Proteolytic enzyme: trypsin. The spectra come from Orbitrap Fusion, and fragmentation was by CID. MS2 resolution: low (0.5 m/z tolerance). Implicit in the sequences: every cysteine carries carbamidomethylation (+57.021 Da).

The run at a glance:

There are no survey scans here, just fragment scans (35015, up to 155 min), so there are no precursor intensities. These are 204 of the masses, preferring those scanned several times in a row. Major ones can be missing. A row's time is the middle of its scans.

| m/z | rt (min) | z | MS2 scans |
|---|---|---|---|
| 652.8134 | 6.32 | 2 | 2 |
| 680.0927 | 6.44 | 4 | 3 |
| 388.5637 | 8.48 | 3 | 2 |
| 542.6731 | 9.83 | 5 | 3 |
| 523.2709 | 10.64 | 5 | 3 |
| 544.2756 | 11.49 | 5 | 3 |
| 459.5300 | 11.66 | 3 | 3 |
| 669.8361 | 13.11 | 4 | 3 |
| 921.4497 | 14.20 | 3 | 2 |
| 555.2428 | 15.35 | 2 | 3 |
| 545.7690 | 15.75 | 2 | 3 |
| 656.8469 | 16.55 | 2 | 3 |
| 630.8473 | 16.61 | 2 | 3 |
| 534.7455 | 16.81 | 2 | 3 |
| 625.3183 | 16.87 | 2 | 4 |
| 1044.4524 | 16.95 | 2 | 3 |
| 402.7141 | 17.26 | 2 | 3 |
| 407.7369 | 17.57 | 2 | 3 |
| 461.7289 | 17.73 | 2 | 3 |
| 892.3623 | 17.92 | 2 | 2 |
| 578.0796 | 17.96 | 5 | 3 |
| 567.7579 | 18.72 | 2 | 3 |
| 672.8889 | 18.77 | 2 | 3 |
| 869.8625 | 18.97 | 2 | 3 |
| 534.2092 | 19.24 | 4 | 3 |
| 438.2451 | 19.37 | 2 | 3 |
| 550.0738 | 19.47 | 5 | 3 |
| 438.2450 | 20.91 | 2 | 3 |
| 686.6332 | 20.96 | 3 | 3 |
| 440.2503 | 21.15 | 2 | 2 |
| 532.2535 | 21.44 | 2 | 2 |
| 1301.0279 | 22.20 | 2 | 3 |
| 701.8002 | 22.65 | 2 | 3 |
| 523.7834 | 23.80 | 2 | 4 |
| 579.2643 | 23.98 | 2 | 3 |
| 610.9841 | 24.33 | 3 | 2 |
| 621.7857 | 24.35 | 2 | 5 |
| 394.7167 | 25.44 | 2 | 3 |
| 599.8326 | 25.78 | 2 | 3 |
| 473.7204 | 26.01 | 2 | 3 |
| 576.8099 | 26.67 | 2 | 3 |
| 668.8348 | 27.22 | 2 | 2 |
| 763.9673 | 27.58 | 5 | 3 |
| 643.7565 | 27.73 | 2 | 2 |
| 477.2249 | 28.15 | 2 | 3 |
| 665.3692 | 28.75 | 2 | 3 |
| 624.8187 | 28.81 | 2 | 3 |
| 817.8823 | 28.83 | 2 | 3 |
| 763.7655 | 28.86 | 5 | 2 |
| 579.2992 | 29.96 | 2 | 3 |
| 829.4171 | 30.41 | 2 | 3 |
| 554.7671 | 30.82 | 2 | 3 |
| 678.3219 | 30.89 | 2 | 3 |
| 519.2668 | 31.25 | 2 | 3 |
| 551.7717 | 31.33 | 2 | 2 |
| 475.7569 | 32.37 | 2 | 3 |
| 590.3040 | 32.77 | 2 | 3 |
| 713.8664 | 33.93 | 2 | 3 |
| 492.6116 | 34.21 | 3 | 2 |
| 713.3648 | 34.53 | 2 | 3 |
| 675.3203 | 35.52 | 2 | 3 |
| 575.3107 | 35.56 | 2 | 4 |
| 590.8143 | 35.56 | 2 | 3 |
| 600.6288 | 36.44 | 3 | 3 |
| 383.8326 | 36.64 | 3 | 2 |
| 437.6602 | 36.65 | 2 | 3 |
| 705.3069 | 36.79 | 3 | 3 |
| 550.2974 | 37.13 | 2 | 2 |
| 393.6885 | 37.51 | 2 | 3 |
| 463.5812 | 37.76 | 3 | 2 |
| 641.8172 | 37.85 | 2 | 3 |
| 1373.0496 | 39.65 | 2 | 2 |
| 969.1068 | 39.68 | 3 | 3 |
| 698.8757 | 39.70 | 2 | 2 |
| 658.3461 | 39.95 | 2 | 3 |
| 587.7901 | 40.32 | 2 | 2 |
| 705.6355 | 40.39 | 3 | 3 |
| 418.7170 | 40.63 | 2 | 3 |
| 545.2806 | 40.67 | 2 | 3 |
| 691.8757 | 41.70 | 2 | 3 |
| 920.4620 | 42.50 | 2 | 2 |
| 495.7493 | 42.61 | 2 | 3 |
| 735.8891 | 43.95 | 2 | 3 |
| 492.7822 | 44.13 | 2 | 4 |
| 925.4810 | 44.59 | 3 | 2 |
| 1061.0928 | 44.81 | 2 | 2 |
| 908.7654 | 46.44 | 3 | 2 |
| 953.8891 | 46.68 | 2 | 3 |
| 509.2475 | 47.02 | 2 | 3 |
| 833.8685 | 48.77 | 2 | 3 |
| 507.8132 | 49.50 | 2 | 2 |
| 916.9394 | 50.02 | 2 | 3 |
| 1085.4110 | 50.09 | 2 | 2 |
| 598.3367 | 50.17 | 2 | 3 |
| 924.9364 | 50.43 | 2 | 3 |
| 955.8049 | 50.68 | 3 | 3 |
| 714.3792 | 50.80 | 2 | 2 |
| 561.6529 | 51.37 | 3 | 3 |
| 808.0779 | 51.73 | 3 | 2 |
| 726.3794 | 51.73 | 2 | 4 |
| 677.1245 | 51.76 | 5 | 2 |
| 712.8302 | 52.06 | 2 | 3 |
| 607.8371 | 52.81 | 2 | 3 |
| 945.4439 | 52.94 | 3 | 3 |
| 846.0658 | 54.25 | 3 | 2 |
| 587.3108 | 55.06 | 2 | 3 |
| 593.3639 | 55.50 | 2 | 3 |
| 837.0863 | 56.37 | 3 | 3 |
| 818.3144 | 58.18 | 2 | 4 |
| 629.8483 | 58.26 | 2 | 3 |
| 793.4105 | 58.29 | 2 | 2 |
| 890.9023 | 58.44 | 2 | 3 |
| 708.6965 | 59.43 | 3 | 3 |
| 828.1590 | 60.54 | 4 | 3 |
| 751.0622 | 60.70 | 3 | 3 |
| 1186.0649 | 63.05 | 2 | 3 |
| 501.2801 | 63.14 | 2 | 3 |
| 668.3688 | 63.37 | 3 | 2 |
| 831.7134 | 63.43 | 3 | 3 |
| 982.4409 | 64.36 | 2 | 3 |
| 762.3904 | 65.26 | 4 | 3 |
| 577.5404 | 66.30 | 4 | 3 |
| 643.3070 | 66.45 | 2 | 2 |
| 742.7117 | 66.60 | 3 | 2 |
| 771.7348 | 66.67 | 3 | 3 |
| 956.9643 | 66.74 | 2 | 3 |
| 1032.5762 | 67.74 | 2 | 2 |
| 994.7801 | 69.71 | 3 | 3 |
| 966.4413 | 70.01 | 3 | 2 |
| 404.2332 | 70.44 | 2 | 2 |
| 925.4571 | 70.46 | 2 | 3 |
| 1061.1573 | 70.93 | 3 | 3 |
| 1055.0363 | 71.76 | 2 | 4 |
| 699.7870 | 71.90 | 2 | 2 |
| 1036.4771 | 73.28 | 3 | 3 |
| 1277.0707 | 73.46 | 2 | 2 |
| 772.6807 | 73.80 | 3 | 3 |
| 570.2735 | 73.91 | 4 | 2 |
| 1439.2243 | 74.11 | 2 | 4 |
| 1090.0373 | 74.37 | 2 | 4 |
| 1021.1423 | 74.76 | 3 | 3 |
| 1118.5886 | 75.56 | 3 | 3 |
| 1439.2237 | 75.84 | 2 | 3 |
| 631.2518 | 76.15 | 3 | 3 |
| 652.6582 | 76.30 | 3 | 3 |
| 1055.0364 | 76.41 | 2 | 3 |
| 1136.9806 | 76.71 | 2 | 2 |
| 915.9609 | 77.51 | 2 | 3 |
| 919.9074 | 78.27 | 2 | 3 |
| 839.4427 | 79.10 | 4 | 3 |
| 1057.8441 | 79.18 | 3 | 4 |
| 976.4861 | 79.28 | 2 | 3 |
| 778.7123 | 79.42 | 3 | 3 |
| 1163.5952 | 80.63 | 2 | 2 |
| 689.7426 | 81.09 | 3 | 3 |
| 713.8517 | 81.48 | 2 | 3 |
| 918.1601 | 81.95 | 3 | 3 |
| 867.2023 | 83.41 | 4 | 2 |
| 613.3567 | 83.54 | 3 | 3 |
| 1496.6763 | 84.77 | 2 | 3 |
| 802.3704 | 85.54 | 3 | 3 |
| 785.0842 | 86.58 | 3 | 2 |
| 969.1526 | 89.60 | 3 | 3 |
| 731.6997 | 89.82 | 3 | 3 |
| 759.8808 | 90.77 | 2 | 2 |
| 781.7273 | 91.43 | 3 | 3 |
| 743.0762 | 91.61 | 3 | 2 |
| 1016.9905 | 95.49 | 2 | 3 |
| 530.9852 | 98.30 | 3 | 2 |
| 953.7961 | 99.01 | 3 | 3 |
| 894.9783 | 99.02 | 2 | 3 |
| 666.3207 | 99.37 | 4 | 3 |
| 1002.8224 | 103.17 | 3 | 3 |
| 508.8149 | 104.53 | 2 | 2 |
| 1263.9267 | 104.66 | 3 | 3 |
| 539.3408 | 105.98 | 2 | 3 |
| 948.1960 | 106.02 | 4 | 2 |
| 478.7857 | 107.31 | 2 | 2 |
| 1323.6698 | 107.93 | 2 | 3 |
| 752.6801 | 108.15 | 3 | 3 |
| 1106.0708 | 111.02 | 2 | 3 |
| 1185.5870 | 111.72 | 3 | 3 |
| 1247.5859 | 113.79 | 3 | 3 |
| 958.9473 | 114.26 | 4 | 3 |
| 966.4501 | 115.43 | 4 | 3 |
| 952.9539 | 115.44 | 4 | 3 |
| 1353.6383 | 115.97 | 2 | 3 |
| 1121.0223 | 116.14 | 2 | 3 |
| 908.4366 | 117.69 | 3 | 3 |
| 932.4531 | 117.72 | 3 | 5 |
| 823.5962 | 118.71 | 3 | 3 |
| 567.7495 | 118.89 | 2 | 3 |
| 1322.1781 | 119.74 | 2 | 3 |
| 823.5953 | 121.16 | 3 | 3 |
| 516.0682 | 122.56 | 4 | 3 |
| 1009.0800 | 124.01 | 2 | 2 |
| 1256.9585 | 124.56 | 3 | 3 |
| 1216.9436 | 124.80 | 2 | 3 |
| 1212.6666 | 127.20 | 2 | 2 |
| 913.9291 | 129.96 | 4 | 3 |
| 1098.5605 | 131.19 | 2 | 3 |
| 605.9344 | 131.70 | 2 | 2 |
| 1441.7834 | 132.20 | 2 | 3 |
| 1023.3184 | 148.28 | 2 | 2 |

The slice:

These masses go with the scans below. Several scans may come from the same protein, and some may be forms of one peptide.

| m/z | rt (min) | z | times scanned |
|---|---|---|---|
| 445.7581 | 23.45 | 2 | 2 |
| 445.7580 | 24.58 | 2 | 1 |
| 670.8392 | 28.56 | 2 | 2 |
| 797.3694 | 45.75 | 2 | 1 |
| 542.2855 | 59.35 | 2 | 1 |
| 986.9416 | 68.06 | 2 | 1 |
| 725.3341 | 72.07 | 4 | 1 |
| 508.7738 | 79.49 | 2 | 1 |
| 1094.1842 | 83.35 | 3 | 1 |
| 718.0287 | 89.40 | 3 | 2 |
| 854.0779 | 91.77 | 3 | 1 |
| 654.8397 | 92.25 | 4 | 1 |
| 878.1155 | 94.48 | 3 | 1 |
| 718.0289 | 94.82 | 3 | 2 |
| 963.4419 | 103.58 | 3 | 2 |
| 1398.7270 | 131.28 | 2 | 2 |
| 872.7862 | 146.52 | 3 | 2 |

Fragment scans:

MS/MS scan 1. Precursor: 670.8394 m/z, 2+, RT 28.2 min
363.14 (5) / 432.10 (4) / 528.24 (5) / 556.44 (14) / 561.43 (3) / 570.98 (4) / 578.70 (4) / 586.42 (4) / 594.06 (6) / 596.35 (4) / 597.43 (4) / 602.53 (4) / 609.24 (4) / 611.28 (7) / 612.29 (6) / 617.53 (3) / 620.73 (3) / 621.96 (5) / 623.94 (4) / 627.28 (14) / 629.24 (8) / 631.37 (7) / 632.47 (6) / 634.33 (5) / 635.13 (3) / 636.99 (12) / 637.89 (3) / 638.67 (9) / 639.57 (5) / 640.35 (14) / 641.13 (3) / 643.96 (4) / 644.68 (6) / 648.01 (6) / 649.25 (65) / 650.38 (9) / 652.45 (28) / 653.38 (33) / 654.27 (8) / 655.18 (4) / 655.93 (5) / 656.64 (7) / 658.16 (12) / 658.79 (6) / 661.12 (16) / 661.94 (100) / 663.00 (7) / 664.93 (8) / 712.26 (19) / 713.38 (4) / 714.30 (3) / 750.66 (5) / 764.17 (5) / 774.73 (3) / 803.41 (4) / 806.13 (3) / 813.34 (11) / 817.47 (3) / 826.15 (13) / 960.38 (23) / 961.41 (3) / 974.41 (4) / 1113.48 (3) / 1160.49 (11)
Putative IDs:
#1 [Carbamyl]-HSIFTPQTNPR (low)
Assignments:
  712.26 y6
  813.34 y7
  960.38 y8
  1160.49 y10
  528.24 b4
  629.24 b5
  363.14 b3-H2O
  611.28 b5-H2O
  661.94 prec-H2O++
  713.38 y6 isotope
  961.41 y8 isotope

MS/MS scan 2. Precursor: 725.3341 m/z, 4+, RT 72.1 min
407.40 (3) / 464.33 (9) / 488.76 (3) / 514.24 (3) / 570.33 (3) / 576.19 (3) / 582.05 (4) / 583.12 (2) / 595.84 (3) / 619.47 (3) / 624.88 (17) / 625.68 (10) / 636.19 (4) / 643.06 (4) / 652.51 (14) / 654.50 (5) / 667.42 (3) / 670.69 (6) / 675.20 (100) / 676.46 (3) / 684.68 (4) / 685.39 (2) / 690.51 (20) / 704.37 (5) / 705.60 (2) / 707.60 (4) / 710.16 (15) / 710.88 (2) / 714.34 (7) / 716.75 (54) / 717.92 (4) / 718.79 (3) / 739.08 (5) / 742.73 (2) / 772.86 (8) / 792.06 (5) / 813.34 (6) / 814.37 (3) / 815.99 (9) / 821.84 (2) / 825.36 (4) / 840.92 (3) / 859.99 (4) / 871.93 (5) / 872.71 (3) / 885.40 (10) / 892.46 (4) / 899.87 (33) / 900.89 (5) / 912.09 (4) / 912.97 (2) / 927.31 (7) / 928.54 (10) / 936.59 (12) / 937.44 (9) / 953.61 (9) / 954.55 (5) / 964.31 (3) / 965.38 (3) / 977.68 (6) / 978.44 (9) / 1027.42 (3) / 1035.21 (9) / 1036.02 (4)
Putative IDs:
#1 VEAEDLGIYYCFQ[Deamidated]GSHVPYTFGGGTK picked at isotope +2 (moderate)
#2 VEAEDLGIYYCFQGSHVPYTFGGGTK picked at isotope +3 (very low)
Deamidation and a 13C precursor both add about 1 Da.
Assignments, assuming the first:
  667.42 y7
  464.33 y9++
  1035.21 y18++
  714.34 b7

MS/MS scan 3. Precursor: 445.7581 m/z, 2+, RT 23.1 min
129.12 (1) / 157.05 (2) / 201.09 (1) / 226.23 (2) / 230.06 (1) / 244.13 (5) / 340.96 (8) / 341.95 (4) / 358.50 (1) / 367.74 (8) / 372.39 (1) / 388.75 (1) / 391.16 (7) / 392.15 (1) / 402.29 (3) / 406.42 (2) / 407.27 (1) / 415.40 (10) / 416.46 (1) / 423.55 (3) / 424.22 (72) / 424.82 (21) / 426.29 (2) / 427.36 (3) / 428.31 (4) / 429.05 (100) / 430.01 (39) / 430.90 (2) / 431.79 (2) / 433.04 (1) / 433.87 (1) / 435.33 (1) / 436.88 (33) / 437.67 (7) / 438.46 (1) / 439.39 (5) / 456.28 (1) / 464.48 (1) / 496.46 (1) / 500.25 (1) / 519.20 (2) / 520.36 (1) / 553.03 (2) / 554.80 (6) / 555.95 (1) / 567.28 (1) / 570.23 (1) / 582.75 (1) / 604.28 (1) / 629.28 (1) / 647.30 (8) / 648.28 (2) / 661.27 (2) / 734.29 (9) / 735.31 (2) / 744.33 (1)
Putative IDs:
#1 DGAKKFPK (high)
Assignments:
  391.16 y3
  519.20 y4
  436.88 prec-H2O++
  392.15 y3 isotope

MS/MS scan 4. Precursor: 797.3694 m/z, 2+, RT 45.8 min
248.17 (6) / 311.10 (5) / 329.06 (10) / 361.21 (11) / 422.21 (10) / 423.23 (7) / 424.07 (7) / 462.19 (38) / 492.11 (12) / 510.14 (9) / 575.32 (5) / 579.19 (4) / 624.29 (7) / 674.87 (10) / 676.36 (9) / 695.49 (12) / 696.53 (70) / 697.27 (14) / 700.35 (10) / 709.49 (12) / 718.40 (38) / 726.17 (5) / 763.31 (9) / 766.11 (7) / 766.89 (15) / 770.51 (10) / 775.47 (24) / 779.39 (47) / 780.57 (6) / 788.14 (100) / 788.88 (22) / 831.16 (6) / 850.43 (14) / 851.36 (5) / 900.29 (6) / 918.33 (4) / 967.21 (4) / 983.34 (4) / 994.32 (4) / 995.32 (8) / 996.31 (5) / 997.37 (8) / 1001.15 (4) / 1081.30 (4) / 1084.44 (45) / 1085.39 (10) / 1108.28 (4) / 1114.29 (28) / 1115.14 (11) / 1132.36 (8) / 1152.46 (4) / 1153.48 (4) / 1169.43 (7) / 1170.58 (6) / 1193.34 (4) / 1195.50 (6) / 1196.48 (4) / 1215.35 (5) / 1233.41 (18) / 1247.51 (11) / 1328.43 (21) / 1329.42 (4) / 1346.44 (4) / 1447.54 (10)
Putative IDs:
#1 [Carbamyl]-DSTYSM[Oxidation]SSTLTLTK (moderate)
Assignments:
  248.17 y2
  361.21 y3
  462.19 y4
  575.32 y5
  676.36 y6
  763.31 y7
  850.43 y8
  997.37 y9
  1084.44 y10
  1247.51 y11
  624.29 y11++
  674.87 y12++
  718.40 y13++
  510.14 b4
  831.16 b7
  918.33 b8
  1132.36 b10
  1233.41 b11
  1346.44 b12
  1447.54 b13
  709.49 y13-H2O++
  329.06 b3-H2O
  492.11 b4-H2O
  579.19 b5-H2O
  726.17 b6-H2O
  900.29 b8-H2O
  1001.15 b9-H2O
  1114.29 b10-H2O
  1215.35 b11-H2O
  1328.43 b12-H2O
  788.14 prec-H2O++
  851.36 y8 isotope
  1085.39 y10 isotope
  1115.14 b10-H2O isotope
  1329.42 b12-H2O isotope

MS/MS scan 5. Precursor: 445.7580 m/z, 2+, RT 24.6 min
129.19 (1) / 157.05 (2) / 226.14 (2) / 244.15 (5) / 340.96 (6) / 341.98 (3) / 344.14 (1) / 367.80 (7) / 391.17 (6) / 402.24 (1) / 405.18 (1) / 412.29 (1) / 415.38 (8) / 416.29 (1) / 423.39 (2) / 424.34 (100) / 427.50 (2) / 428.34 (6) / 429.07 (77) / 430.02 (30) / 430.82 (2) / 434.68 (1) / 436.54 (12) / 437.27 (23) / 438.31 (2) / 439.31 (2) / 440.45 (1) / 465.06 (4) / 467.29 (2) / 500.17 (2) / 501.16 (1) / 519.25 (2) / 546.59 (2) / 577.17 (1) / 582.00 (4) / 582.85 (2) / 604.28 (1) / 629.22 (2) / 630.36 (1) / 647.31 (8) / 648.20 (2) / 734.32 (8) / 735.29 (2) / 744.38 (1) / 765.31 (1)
Putative IDs:
#1 DGAKKFPK (high)
Assignments:
  244.15 y2
  391.17 y3
  436.54 prec-H2O++

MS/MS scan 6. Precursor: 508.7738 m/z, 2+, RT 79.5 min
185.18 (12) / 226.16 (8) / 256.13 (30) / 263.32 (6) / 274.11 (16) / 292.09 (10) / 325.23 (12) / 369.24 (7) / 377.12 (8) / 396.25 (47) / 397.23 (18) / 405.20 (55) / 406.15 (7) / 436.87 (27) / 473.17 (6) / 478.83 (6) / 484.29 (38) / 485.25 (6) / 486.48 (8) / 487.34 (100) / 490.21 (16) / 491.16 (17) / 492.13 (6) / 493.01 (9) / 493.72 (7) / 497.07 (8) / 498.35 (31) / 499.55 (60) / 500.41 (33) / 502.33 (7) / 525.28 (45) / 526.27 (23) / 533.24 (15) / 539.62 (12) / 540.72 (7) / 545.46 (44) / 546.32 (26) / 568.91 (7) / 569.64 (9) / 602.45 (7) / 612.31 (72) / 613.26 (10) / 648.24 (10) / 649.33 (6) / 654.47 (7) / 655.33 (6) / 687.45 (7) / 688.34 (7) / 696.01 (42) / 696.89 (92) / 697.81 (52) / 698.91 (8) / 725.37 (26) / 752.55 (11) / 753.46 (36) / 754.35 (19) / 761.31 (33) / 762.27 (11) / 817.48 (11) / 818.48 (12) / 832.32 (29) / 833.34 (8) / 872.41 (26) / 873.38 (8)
Putative IDs:
#1 YVNVGDLAR[Label:13C(6)15N(4)] (very high)
Assignments:
  185.18 y1
  256.13 y2
  369.24 y3
  484.29 y4
  754.35 y7
  377.12 b3
  533.24 b5
  648.24 b6
  761.31 b7
  832.32 b8
  499.55 prec-H2O++
  485.25 y4 isotope
  762.27 b7 isotope
  833.34 b8 isotope

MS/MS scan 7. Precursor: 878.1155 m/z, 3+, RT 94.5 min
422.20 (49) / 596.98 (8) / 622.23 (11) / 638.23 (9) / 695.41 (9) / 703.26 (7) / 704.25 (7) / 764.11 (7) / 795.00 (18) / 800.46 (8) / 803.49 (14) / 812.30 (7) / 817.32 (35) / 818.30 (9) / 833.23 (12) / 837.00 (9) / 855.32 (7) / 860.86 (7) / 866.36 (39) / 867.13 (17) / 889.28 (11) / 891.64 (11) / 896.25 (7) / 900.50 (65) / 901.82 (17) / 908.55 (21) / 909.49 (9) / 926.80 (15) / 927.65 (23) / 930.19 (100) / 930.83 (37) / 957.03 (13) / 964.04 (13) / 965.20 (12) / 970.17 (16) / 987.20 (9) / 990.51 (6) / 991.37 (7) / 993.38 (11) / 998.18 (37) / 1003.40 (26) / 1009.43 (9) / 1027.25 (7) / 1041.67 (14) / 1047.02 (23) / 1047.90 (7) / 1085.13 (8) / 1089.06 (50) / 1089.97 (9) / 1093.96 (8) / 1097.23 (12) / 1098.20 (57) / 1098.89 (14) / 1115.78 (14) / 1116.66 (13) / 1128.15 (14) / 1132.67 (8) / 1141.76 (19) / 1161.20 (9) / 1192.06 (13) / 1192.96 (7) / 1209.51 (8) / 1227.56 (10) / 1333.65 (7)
Putative IDs: unassigned

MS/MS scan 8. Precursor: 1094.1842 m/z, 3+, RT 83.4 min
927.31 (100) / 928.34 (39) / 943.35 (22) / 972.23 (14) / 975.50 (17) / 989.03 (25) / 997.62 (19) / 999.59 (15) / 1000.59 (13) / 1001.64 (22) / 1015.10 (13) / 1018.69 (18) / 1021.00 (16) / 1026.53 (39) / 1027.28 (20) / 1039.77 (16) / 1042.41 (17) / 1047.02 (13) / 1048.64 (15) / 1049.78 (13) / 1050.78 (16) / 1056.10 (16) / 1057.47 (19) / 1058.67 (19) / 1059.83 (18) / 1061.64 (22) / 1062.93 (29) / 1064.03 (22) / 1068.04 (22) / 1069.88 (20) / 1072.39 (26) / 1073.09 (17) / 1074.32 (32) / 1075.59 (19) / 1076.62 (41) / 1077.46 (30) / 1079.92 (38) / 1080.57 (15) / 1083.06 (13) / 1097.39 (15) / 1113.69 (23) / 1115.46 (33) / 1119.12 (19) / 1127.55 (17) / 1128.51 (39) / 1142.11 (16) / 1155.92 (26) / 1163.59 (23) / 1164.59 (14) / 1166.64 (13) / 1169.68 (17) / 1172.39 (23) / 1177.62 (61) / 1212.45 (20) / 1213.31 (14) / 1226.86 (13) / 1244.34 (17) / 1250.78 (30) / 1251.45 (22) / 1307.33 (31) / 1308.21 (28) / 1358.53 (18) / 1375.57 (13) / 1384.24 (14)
Putative IDs: not identified

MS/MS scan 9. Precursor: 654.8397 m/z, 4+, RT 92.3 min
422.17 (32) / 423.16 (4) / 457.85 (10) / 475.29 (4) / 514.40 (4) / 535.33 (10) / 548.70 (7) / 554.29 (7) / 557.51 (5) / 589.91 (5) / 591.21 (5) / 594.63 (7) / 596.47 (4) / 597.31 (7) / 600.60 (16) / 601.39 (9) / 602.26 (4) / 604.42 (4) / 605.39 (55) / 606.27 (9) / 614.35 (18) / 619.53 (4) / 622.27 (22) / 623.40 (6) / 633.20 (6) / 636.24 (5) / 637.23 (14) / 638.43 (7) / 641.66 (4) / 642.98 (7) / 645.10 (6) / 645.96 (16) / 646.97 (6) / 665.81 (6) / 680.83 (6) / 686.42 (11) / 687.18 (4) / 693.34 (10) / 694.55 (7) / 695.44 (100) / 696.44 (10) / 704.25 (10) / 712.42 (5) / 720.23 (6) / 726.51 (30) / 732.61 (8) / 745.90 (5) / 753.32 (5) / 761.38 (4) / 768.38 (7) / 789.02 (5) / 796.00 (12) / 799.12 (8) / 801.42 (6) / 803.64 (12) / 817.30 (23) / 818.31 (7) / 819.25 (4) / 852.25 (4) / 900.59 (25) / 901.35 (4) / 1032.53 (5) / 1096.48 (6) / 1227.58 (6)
Putative IDs:
#1 [Dimethyl]-DVLMTQTPLSLPVSLGDQASISCR (low)
Assignments:
  422.17 y3
  535.33 y4
  622.27 y5
  693.34 y6
  597.31 y11++
  695.44 y13++
  900.59 y17++
  817.30 b7
  457.85 b8++
  1227.58 b11
  614.35 b11++
  712.42 b13++
  686.42 y13-H2O++
  803.64 b15-H2O++
  423.16 y3 isotope
  623.40 y5 isotope
  818.31 b7 isotope

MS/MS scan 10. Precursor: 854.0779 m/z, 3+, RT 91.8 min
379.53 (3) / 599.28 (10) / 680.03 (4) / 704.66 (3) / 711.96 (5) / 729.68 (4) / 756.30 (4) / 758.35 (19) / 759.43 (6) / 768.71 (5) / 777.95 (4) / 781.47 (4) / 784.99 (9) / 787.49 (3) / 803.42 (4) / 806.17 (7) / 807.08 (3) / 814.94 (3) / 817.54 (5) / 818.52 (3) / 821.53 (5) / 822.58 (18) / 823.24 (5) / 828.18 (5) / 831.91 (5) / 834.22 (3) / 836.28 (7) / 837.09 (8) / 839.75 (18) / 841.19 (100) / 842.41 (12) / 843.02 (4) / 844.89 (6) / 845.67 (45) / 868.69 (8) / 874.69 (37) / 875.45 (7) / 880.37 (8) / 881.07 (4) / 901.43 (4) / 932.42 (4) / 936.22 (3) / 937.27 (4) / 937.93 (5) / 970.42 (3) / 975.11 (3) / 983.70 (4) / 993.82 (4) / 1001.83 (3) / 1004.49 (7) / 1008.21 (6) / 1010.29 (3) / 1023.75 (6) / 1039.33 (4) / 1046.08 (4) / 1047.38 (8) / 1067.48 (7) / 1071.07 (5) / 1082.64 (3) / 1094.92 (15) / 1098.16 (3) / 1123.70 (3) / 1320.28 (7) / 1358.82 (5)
Putative IDs:
#1 [Carbamyl]-TLGISPFHEFADVVFTANDSGHR (very low)
Assignments:
  756.30 y7
  1004.49 y9
  901.43 y16++
  975.11 y17++
  1123.70 y20++
  1358.82 b12
  680.03 b12++

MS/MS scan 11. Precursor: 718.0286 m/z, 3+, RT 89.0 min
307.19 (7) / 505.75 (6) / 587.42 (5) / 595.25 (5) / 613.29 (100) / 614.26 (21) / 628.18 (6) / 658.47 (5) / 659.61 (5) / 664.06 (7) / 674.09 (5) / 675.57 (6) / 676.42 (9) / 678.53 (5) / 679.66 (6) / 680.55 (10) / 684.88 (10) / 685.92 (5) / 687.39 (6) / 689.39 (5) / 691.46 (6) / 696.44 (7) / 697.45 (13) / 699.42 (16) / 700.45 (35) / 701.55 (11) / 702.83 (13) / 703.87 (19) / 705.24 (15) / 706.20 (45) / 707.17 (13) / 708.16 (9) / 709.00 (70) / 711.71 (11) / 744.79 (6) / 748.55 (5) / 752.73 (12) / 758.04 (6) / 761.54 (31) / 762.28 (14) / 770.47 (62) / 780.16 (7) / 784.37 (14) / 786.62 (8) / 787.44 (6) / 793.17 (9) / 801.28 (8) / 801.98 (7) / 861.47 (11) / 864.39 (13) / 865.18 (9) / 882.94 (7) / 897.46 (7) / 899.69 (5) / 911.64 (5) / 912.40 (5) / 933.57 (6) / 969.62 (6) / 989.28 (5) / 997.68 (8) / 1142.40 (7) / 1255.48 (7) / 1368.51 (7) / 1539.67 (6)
Putative IDs:
#1 DGNTYLEWYLQRPGQSPK (high)
Assignments:
  613.29 y6
  307.19 y6++
  897.46 y8
  505.75 y9++
  587.42 y10++
  680.55 y11++
  744.79 y12++
  801.28 y13++
  882.94 y14++
  933.57 y15++
  1142.40 b9
  1255.48 b10
  1539.67 b12
  770.47 b12++
  911.64 b15++
  595.25 y6-H2O
  761.54 b12-H2O++
  793.17 b7 or y13-NH3++
  614.26 y6 isotope

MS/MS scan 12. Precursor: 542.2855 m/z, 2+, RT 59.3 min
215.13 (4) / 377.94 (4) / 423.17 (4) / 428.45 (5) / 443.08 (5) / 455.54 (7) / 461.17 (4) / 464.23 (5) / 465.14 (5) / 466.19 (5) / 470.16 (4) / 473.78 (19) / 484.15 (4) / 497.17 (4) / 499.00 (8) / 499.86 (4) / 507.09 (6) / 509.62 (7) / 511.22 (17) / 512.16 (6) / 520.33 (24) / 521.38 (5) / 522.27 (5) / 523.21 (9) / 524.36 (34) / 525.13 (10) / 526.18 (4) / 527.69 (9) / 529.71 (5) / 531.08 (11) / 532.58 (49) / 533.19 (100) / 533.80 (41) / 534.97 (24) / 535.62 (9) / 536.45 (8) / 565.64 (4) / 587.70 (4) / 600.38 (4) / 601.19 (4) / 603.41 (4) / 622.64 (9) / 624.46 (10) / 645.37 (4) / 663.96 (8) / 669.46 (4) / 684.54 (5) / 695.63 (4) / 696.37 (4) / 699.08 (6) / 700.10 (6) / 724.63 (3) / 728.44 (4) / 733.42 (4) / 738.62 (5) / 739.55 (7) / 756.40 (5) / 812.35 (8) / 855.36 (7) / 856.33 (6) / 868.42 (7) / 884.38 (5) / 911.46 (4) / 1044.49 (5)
Putative IDs: unknown

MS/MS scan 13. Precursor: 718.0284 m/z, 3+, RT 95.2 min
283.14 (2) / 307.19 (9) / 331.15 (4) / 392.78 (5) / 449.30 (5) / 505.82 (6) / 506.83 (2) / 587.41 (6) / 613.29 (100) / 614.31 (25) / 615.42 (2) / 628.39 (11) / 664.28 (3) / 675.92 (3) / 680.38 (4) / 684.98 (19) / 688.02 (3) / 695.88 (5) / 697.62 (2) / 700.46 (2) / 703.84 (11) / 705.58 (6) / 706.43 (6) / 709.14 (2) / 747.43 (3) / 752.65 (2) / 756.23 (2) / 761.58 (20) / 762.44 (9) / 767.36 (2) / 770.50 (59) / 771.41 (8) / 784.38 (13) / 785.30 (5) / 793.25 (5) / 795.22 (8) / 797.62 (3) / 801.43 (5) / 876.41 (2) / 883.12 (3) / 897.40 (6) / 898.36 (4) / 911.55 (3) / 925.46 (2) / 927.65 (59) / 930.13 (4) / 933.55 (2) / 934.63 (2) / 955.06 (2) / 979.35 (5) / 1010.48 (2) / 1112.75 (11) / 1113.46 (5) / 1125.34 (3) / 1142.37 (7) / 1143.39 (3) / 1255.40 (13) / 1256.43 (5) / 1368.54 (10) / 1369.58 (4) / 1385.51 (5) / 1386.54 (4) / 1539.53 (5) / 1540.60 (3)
The same precursor as scan 11, but 6 min later. The peaks in common include scan 11's y6++, y8, y9++, y10++, y11++, y13++, y14++ and y15++.
Putative IDs:
#1 DGNTYLEWYLQRPGQSPK (high)
Assignments:
  331.15 y3
  613.29 y6
  307.19 y6++
  897.40 y8
  449.30 y8++
  1010.48 y9
  505.82 y9++
  587.41 y10++
  680.38 y11++
  801.43 y13++
  883.12 y14++
  933.55 y15++
  664.28 b6
  793.25 b7
  979.35 b8
  1142.37 b9
  1255.40 b10
  628.39 b10++
  1539.53 b12
  770.50 b12++
  911.55 b15++
  955.06 b16++
  1125.34 b9-NH3
  761.58 b12-H2O++
  614.31 y6 isotope
  898.36 y8 isotope
  1143.39 b9 isotope
  1256.43 b10 isotope
  1540.60 b12 isotope

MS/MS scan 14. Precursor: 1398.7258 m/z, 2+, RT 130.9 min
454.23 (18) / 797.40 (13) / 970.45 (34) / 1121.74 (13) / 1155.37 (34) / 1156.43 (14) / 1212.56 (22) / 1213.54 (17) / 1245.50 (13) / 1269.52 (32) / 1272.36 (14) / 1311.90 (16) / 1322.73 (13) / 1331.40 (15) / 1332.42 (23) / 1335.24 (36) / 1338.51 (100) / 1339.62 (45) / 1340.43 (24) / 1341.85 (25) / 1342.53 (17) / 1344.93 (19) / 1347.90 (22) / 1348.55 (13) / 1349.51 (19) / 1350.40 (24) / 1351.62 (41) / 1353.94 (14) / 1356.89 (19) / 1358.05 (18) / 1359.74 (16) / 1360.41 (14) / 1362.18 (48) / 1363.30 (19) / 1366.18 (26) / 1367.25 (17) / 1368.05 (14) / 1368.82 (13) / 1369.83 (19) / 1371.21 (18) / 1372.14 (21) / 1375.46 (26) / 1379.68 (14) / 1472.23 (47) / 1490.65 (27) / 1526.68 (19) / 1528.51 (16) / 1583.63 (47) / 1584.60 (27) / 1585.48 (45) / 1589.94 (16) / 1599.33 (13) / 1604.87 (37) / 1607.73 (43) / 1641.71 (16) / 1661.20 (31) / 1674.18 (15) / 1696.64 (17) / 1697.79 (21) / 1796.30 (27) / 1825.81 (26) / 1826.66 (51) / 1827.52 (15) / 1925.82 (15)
Putative IDs: unknown

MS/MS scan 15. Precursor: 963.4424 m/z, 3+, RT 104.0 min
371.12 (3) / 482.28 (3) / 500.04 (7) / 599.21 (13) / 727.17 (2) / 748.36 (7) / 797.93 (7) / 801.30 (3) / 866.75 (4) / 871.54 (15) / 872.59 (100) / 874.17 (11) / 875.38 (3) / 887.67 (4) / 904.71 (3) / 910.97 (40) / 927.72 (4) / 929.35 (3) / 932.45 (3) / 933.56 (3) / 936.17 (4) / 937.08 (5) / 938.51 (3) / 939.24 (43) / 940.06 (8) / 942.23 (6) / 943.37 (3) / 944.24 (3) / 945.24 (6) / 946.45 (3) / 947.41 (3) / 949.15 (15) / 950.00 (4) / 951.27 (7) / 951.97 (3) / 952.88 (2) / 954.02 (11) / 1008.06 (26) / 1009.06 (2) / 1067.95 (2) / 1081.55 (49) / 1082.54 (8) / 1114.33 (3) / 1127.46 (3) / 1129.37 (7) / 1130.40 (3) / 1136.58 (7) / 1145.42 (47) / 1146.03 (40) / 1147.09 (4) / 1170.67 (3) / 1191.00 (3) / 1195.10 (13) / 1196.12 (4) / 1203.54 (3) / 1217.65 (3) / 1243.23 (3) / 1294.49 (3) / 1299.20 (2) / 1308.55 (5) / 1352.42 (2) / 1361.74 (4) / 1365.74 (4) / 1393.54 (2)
Putative IDs:
#1 [Carbamyl]-DDPEVQFSWFVDDVEVHTAQTQPR (high)
Assignments:
  801.30 y7
  938.51 y8
  748.36 y13++
  797.93 y14++
  871.54 y15++
  1008.06 y17++
  1081.55 y18++
  1145.42 y19++
  1195.10 y20++
  872.59 y22+++
  1365.74 y23++
  910.97 y23+++
  371.12 b3
  500.04 b4
  599.21 b5
  727.17 b6
  874.17 b7
  1294.49 b10
  1393.54 b11
  1129.37 b9-H2O

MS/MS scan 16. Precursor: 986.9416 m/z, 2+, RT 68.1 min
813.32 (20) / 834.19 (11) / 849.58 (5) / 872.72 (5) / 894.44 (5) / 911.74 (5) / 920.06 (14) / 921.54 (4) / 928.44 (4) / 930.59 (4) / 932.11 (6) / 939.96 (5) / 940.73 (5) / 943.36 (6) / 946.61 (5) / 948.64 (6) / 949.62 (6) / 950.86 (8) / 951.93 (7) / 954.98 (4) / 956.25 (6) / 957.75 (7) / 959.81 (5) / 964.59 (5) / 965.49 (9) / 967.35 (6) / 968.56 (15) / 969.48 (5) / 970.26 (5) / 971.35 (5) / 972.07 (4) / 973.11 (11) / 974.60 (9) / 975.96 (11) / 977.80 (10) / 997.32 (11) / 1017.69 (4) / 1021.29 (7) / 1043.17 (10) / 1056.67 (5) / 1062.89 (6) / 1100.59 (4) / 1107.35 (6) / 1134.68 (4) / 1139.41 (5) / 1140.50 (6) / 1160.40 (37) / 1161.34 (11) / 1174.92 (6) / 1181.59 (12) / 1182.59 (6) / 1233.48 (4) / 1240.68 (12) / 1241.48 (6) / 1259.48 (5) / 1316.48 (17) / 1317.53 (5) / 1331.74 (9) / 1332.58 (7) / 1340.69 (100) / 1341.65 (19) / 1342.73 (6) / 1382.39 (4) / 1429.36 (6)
Putative IDs:
#1 VEAEDLGVYYCFQGSHV (very high)
Assignments:
  834.19 y7
  997.32 y8
  1160.40 y9
  1259.48 y10
  1316.48 y11
  813.32 b8
  1139.41 b10
  977.80 prec-H2O++
  1161.34 y9 isotope
  1317.53 y11 isotope

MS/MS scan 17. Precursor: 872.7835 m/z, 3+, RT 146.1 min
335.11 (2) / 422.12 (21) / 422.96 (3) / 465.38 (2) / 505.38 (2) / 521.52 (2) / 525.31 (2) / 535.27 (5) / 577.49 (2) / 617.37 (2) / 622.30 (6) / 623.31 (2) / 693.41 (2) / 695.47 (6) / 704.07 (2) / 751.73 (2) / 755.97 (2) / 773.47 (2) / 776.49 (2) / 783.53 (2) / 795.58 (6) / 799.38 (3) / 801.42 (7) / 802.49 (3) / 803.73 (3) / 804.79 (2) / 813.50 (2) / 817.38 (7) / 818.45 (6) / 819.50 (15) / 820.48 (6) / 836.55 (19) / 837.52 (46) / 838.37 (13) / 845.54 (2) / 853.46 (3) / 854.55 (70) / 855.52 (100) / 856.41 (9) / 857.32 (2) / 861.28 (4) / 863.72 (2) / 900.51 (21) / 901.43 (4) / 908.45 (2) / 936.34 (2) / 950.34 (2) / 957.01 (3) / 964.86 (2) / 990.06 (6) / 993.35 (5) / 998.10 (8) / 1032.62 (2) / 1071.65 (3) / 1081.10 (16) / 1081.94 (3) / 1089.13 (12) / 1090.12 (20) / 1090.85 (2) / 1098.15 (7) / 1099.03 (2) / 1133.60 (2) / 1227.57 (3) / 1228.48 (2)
Putative IDs:
#1 [Dimethyl]-DVLMTQTPLSLPVSLGDQASISCR (low)
Assignments:
  422.12 y3
  535.27 y4
  622.30 y5
  993.35 y9
  695.47 y13++
  795.58 y15++
  900.51 y17++
  817.38 b7
  1227.57 b11
  998.10 b19++
  1098.15 b21++
  799.38 b7-H2O
  1032.62 b20-H2O++
  1089.13 b21-H2O++
  422.96 y3 isotope
  623.31 y5 isotope
  1228.48 b11 isotope

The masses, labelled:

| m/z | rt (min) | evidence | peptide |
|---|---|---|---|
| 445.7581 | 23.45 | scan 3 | DGAKKFPK |
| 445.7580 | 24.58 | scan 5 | DGAKKFPK |
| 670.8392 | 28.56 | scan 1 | [Carbamyl]-HSIFTPQTNPR (only a guess) |
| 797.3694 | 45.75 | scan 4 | [Carbamyl]-DSTYSM[Oxidation]SSTLTLTK (uncertain) |
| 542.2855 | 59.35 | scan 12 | not assigned |
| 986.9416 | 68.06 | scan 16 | VEAEDLGVYYCFQGSHV |
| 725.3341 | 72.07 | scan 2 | VEAEDLGIYYCFQ[Deamidated]GSHVPYTFGGGTK picked at isotope +2 (uncertain) |
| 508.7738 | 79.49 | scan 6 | YVNVGDLAR[Label:13C(6)15N(4)] |
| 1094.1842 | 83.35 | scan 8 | not assigned |
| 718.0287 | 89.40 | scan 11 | DGNTYLEWYLQRPGQSPK |
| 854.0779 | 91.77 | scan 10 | [Carbamyl]-TLGISPFHEFADVVFTANDSGHR (only a guess) |
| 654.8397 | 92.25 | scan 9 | [Dimethyl]-DVLMTQTPLSLPVSLGDQASISCR (only a guess) |
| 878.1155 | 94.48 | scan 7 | not assigned |
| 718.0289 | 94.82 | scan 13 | DGNTYLEWYLQRPGQSPK |
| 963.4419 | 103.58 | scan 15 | [Carbamyl]-DDPEVQFSWFVDDVEVHTAQTQPR |
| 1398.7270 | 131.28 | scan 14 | not assigned |
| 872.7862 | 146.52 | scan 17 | [Dimethyl]-DVLMTQTPLSLPVSLGDQASISCR (only a guess) |